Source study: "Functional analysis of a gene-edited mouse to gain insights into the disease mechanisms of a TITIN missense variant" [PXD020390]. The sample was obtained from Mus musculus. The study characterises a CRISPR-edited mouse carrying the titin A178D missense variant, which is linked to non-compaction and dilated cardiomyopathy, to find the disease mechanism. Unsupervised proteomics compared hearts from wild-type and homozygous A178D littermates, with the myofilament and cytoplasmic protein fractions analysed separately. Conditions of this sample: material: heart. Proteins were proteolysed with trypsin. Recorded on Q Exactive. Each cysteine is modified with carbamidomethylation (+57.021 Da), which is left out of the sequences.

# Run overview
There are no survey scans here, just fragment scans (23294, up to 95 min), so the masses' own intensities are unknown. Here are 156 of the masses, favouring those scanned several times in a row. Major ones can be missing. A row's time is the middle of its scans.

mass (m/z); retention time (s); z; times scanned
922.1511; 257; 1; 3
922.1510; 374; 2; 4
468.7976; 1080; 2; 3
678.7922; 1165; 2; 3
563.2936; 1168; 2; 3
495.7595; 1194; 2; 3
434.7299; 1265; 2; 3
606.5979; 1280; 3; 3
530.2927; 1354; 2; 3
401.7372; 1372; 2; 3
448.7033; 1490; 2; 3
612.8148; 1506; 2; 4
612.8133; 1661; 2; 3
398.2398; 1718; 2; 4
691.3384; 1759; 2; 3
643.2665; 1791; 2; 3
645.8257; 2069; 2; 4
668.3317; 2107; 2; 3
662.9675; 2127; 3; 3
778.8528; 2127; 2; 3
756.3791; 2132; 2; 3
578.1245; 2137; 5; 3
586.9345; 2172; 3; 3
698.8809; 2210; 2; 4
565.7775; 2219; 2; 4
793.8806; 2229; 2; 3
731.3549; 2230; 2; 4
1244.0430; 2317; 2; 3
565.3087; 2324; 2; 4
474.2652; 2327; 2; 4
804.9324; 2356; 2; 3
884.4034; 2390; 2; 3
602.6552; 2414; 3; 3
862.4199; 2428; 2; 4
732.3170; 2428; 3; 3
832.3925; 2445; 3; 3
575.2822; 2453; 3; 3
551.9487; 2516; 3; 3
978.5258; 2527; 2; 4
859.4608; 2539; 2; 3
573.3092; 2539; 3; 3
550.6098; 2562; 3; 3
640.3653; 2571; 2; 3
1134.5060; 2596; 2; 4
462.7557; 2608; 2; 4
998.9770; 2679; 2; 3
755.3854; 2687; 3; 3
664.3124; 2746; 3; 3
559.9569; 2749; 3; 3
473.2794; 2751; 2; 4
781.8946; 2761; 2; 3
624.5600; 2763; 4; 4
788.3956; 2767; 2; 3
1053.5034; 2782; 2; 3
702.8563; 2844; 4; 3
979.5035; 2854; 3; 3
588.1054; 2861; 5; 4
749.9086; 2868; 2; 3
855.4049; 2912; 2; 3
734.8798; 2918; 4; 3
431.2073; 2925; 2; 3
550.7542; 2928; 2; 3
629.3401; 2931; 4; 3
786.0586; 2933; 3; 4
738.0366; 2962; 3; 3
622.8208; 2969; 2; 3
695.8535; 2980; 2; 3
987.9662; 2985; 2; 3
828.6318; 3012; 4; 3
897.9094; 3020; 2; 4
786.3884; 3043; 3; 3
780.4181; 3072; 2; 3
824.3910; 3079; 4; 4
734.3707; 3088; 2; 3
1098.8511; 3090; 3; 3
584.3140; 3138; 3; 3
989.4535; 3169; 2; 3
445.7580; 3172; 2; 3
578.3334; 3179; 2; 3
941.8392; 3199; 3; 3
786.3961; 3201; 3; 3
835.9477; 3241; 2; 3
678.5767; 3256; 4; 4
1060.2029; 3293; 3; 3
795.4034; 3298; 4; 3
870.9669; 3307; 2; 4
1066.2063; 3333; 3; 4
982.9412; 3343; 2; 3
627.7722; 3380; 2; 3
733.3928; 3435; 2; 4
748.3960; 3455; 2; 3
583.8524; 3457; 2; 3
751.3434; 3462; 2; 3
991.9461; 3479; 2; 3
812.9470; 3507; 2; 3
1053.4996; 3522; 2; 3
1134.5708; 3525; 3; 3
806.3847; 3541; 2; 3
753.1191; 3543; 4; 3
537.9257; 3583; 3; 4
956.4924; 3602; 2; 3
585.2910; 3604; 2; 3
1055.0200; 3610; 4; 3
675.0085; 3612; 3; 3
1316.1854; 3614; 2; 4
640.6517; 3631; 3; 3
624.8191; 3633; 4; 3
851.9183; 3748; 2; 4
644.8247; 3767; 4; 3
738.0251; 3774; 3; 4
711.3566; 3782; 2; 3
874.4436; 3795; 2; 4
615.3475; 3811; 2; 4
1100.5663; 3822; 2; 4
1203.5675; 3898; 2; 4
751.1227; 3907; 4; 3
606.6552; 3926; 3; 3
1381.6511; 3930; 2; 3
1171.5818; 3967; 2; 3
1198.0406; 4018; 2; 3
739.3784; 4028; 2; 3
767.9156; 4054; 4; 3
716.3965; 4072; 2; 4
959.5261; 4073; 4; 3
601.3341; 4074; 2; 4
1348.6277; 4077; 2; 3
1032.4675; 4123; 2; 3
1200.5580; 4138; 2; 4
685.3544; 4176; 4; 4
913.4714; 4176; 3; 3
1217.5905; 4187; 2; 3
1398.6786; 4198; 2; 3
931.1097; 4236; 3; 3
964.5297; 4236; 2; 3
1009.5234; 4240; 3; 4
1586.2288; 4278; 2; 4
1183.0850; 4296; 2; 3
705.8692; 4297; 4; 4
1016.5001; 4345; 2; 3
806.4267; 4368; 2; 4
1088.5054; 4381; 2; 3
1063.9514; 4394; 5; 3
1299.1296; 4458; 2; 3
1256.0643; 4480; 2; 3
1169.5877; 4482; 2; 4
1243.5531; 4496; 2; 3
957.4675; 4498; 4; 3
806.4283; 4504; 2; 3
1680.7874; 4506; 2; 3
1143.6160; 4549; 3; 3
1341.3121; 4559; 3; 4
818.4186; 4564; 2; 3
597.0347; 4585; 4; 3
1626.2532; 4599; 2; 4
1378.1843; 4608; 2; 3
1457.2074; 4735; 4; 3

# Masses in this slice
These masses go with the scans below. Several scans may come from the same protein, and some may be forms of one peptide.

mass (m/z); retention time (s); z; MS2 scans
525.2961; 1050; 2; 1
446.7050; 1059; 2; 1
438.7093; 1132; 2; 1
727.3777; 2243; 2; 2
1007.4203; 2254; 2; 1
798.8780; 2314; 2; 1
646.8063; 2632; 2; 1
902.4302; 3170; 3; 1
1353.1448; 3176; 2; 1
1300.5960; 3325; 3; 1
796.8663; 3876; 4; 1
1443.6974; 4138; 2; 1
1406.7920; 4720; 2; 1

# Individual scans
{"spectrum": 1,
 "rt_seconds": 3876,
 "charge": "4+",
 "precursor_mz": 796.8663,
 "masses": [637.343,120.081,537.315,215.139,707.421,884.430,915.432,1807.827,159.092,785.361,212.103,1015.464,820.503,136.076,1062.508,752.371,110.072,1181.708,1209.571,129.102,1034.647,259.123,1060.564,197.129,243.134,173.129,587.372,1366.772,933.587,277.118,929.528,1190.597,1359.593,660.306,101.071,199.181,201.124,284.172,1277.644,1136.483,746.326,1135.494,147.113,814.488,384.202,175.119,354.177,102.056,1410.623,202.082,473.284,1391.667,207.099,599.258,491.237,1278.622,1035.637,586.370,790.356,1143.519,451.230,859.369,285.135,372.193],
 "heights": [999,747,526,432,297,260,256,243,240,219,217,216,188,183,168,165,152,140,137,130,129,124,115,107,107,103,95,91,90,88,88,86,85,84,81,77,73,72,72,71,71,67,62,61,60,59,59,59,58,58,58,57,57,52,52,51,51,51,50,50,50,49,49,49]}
Best match: ELFEFHVMQTDPNWSNFFYDPQQHK (90%)
Ion assignments: y1 (147.113), y2 (284.172), y5 (637.343), y6 (752.371), y7 (915.432), y8 (1062.508), y9 (1209.571), y14 (1807.827), b2 (243.134), b18(2+) (1135.494), y1-H2O (129.102), y12-NH3(2+) (790.356), b3-H2O (372.193), b6-H2O (785.361), b7-H2O (884.430), b8-H2O (1015.464), b9-H2O (1143.519), b11-H2O (1359.593), a1 (102.056), a2 (215.139), int. SN (202.082), int. PN (212.103), int. FE (277.118), int. FH (285.135), int. PQQ (354.177), int. FHV (384.202), int. PQQH (491.237), int. PNWSN (599.258), int. PNWSNF (746.326), Imm-Q (101.071), Imm-H (110.072), Imm-F (120.081), Imm-Y (136.076), Imm-W (159.092)

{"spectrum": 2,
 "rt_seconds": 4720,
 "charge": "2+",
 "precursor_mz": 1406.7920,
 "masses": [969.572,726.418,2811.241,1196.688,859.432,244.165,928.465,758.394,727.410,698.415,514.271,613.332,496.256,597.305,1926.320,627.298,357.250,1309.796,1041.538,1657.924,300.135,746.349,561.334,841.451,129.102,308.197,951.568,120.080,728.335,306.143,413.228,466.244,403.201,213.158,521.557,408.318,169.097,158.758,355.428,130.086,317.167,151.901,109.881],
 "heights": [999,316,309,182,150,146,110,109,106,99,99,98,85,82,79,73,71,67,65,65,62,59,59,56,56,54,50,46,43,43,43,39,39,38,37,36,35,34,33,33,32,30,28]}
Best match: TPAMLTMISLMLLSLGGLPPLTGFLPK (90%)
Ion assignments: y2 (244.165), y3 (357.250), y5 (561.334), y9 (969.572), y12 (1196.688), y13 (1309.796), b5 (514.271), b7 (746.349), b8 (859.432), y1-H2O (129.102), y1-NH3 (130.086), y9-H2O (951.568), b5-H2O (496.256), b6-H2O (597.305), b7-H2O (728.335), b9-H2O (928.465), b10-H2O (1041.538), int. PA (169.097), int. PAM (300.135), int. TGF (306.143), int. LPP (308.197), int. PPLTGF (613.332), Imm-F (120.080)

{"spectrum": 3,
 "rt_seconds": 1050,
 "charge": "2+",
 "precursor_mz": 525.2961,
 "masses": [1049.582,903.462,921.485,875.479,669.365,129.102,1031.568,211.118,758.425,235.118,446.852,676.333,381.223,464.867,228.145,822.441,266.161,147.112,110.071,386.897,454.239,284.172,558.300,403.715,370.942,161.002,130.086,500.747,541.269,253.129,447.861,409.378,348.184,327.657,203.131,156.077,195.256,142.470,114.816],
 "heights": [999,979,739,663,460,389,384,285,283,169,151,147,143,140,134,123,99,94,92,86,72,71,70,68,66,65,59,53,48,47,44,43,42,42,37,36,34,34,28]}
Best match: ARPESKPHK (99%)
Ion assignments: y1 (147.112), y2 (284.172), y3 (381.223), y7 (822.441), b2 (228.145), b4 (454.239), b5 (541.269), b6 (669.365), b8 (903.462), y1-H2O (129.102), y1-NH3 (130.086), y2-H2O (266.161), b2-NH3 (211.118), a8 (875.479), prec (1049.582), Imm-H (110.071)

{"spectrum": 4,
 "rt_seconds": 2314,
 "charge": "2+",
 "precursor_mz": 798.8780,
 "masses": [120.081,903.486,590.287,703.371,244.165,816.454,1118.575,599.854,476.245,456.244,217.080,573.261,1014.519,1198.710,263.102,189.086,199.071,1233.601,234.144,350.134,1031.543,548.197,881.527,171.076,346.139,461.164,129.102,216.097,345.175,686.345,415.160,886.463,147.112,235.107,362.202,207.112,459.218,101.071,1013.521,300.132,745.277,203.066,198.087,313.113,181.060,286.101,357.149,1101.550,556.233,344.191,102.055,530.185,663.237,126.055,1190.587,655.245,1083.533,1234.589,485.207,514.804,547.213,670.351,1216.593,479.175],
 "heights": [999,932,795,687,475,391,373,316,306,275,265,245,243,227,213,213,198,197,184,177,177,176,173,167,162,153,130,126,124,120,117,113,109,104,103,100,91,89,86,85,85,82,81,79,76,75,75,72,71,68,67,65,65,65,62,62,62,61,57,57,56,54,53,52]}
Best match: ESFDSQSLINNQSK (99%)
Ion assignments: y1 (147.112), y2 (234.144), y3 (362.202), y4 (476.245), y5 (590.287), y6 (703.371), y7 (816.454), y8 (903.486), y9 (1031.543), y10 (1118.575), y11 (1233.601), b2 (217.080), b4 (479.175), y1-H2O (129.102), y3-H2O (344.191), y3-NH3 (345.175), y4-NH3 (459.218), y5-NH3 (573.261), y6-NH3 (686.345), y8-NH3 (886.463), y9-NH3 (1014.519), y10-NH3 (1101.550), b2-H2O (199.071), b3-H2O (346.139), b4-H2O (461.164), b5-H2O (548.197), a1 (102.055), a2 (189.086), int. SQ-H2O (198.087), int. DS (203.066), int. SF-CO (207.112), int. SQ (216.097), int. SF (235.107), int. FD (263.102), int. SFD (350.134), int. NNQ (357.149), Imm-Q (101.071), Imm-F (120.081)

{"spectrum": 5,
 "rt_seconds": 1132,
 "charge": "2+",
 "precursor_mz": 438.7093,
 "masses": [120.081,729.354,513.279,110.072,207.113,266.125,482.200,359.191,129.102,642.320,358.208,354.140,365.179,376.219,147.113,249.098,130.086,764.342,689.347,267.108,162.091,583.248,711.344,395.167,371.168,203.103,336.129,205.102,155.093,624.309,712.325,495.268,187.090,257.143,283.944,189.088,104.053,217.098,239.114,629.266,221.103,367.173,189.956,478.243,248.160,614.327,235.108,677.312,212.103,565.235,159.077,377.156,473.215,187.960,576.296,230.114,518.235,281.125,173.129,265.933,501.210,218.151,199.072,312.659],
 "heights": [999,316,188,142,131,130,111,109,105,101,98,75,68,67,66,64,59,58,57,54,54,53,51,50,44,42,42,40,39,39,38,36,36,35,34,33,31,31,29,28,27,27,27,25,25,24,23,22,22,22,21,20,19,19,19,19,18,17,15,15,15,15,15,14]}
Best match: MMTHQTK (90%)
Ion assignments: y1 (147.113), y2 (248.160), y3 (376.219), y4 (513.279), y4(2+) (257.143), y5 (614.327), y1-H2O (129.102), y1-NH3 (130.086), y3-H2O (358.208), y3-NH3 (359.191), y4-H2O (495.268), int. THQ (367.173), Imm-M (104.053), Imm-H (110.072)

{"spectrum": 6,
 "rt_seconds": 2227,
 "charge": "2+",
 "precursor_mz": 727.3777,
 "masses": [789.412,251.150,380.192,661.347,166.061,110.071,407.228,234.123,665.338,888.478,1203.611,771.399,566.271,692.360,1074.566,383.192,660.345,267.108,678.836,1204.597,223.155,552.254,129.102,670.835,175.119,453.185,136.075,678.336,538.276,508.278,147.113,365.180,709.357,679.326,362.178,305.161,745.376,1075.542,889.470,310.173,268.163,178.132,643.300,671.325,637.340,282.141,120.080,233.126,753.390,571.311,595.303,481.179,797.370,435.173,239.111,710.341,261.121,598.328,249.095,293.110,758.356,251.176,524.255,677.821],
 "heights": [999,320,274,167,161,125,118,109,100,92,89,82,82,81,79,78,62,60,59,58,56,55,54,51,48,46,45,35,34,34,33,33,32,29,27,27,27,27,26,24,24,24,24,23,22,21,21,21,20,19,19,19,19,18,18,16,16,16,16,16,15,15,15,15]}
Best match: IHEWVPPSTPYK (99%)
Ion assignments: y1 (147.113), y2 (310.173), y3 (407.228), y4 (508.278), y5 (595.303), y6 (692.360), y7 (789.412), y8 (888.478), y9 (1074.566), y10 (1203.611), y11(2+) (670.835), b2 (251.150), b3 (380.192), b4 (566.271), b5 (665.338), y1-H2O (129.102), y7-H2O (771.399), b3-H2O (362.178), a2 (223.155), a4 (538.276), a5 (637.340), int. PY-CO (233.126), int. HE-CO (239.111), int. PY (261.121), int. HE (267.108), int. PPST (383.192), int. HEW-H2O (435.173), int. HEW (453.185), int. HEWV (552.254), Imm-H (110.071), Imm-Y (136.075)

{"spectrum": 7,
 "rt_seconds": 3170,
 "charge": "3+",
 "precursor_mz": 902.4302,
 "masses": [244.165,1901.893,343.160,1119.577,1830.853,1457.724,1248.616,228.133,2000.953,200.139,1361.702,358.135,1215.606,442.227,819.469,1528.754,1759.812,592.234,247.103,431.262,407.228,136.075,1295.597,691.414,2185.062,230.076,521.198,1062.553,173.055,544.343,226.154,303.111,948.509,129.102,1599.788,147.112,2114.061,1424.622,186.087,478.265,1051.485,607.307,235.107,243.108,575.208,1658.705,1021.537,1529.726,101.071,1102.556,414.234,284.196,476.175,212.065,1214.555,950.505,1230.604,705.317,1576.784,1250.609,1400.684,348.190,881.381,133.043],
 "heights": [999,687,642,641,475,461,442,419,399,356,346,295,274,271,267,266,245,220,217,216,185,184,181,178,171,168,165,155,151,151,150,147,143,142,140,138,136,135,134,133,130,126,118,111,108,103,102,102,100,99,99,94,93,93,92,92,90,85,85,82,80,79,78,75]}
Best match: DGGQYALVAACAAGGQGHAMIVEAYPK (99%)
Ion assignments: y1 (147.112), y2 (244.165), y3 (407.228), y4 (478.265), y5 (607.307), y8 (950.505), y9 (1021.537), y11 (1215.606), y13 (1400.684), y14 (1457.724), y15 (1528.754), y16 (1599.788), y17 (1759.812), y18 (1830.853), y19 (1901.893), y20 (2000.953), y21 (2114.061), b2 (173.055), b3 (230.076), b4 (358.135), b5 (521.198), b6 (592.234), b7 (705.317), y1-H2O (129.102), y2-H2O (226.154), b3-H2O (212.065), b6-NH3 (575.208), int. GQ (186.087), int. YA (235.107), int. GGQ (243.108), int. ALV (284.196), int. AAC (303.111), int. YAL (348.190), Imm-Q (101.071), Imm-C(cam) (133.043), Imm-Y (136.075)

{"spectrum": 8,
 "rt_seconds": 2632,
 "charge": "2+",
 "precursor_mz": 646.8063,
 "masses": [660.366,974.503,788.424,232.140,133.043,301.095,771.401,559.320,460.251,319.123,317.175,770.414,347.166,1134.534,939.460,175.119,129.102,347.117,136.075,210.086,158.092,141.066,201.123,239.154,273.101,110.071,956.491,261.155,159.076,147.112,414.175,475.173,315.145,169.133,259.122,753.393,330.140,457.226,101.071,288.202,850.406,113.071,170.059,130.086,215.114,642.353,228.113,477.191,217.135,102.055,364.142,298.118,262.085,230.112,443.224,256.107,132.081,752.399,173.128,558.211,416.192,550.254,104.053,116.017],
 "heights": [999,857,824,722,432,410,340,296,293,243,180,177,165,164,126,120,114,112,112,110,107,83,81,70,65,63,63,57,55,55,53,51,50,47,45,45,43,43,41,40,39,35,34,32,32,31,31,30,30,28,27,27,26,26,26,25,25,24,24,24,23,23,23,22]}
Best match: GTCWQTVIDGR (99%)
Ion assignments: y1 (175.119), y2 (232.140), y3 (347.166), y4 (460.251), y5 (559.320), y6 (660.366), y7 (788.424), y8 (974.503), y9 (1134.534), b2 (159.076), y1-NH3 (158.092), y2-NH3 (215.114), y3-NH3 (330.140), y4-NH3 (443.224), y6-H2O (642.353), y7-H2O (770.414), y7-NH3 (771.401), y8-H2O (956.491), b2-H2O (141.066), b3-H2O (301.095), int. TV-CO (173.128), int. TV (201.123), int. QT (230.112), int. TC (262.085), int. WQ (315.145), int. CW-CO (319.123), int. CW (347.117), int. WQT (416.192), int. CWQ (475.173), Imm-Q (101.071), Imm-C(cam) (133.043)

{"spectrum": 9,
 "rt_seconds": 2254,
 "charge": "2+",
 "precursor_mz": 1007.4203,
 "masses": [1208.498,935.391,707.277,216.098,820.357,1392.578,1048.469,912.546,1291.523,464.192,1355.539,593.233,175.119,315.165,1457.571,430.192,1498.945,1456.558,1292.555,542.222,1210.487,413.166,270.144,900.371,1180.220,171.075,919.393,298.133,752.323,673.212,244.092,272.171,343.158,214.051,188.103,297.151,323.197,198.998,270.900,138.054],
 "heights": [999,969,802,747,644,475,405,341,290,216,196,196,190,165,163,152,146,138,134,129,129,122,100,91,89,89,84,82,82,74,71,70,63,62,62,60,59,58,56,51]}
Best match: TNVDQTM[Oxidation]CLDINECER (99%)
Ion assignments: y1 (175.119), y3 (464.192), y4 (593.233), y5 (707.277), y6 (820.357), y7 (935.391), y8 (1048.469), y9 (1208.498), y10 (1355.539), b2 (216.098), b3 (315.165), b4 (430.192), y11-CH4SO (1392.578), b3-H2O (297.151), b4-NH3 (413.166), a2 (188.103), int. DQ (244.092), int. VDQ (343.158)

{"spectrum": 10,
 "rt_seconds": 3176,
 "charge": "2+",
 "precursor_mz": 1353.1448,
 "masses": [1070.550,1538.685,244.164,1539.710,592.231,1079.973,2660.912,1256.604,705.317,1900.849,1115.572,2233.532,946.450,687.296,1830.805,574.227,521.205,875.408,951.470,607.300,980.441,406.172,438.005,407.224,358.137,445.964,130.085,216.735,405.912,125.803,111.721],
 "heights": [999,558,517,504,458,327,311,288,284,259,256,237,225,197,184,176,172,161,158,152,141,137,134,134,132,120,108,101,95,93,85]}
The same neutral mass as scan 7, in a different charge state and at about the same time. Shared peaks include scan 7's b4, b5, b6, b7, y2, y3 and y5.
Best match: DGGQYALVAACAAGGQGHAMIVEAYPK (90%)
Ion assignments: y2 (244.164), y3 (407.224), y5 (607.300), y19(2+) (951.470), b4 (358.137), b5 (521.205), b6 (592.231), b7 (705.317), b9 (875.408), b10 (946.450), y1-NH3 (130.085), b6-H2O (574.227), b7-H2O (687.296), int. GGQY (406.172)

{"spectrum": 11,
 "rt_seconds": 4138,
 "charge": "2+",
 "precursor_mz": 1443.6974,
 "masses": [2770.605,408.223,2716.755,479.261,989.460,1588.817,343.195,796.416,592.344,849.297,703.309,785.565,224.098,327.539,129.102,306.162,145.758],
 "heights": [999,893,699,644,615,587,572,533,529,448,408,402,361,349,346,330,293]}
Best match: AGLTMNDIDAFEFHEAFSGQILANFK (60%)
Ion assignments: y3 (408.223), y4 (479.261), y5 (592.344), b4 (343.195), b7 (703.309), y1-H2O (129.102)

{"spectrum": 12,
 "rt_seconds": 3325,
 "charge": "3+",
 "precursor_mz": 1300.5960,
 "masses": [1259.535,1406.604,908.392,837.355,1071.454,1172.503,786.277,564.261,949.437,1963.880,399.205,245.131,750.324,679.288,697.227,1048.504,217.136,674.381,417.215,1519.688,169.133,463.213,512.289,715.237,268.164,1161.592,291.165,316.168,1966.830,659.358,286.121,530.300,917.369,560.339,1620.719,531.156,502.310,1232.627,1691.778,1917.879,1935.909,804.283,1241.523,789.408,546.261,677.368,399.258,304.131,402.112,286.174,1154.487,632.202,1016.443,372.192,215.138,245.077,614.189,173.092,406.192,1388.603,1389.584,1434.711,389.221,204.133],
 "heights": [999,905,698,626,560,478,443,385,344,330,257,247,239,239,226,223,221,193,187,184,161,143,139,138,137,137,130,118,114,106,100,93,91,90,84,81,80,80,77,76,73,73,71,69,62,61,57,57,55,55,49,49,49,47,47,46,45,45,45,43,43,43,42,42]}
Best match: VGCVDTRSGNCYLDIRPRGDN[Deamidated]GDTACSNEIGVGVSK (30%); TPTDESTPTSEPNPFPFHEGKMFEMTRSGAIDMSK (5%); VGCVDTRSGN[Deamidated]CYLDIRPRGDNGDTACSNEIGVGVSK (5%); VGCVDTRSGNCYLDIRPRGDNGDTACSN[Deamidated]EIGVGVSK (5%)
Ion assignments (first sequence): b17 (1963.880), a17 (1935.909)

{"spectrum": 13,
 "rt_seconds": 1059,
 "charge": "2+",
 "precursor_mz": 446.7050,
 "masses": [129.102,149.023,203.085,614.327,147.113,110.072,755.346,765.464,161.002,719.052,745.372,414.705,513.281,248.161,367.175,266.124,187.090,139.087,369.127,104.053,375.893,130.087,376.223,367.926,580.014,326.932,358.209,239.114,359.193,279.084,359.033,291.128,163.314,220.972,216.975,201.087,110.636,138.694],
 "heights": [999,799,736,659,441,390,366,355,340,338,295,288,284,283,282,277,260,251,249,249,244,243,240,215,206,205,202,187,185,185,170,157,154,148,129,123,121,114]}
Relative to scan 5, this peptide measures about 15.99 Da heavier. Shared peaks include that scan's y1, y2, y3, y4 and y5.
Best match: M[Oxidation]MTHQTK (90%); MM[Oxidation]THQTK (10%)
Ion assignments (first sequence): y1 (147.113), y2 (248.161), y3 (376.223), y4 (513.281), y5 (614.327), y6 (745.372), b2 (279.084), y1-H2O (129.102), y1-NH3 (130.087), y3-H2O (358.209), y3-NH3 (359.193), prec-CH4SO(2+) (414.705), int. THQ (367.175), Imm-M (104.053), Imm-H (110.072)

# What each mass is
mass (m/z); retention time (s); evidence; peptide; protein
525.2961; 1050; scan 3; ARPESKPHK; Coq8a
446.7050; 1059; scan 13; M[Oxidation]MTHQTK (site uncertain); mt-Nd2
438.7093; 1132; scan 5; MMTHQTK; mt-Nd2
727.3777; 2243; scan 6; IHEWVPPSTPYK; Ndufa12
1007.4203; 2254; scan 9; TNVDQTM[Oxidation]CLDINECER; Fbn1
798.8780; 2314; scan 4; ESFDSQSLINNQSK; Sorbs2
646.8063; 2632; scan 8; GTCWQTVIDGR; Fbn1
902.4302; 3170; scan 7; DGGQYALVAACAAGGQGHAMIVEAYPK; Hadhb
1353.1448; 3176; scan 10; DGGQYALVAACAAGGQGHAMIVEAYPK; Hadhb
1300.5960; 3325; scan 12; VGCVDTRSGNCYLDIRPRGDN[Deamidated]GDTACSNEIGVGVSK (only a guess); Fbn1, if the peptide is right
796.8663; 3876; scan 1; ELFEFHVMQTDPNWSNFFYDPQQHK; Coq8a
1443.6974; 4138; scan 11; AGLTMNDIDAFEFHEAFSGQILANFK (uncertain); Hadhb, if the peptide is right
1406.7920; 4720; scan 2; TPAMLTMISLMLLSLGGLPPLTGFLPK; mt-Nd2

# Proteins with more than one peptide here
- Scans 1 and 3: 2 peptides of Atypical kinase COQ8A, mitochondrial (Coq8a, Q60936). These scans cover residues 183-191 and 475-499 of its 645 residues.
- Scans 2, 5 and 13: 2 peptides of NADH-ubiquinone oxidoreductase chain 2 (mt-Nd2, P03893). These scans cover residues 237-263 and 313-319 of its 345 residues.
- Scans 8 and 9: 2 peptides of Fibrillin-1 (Fbn1, Q61554). These scans cover residues 853-863 and 1884-1899 of its 2873 residues. Scan 12 may belong here too.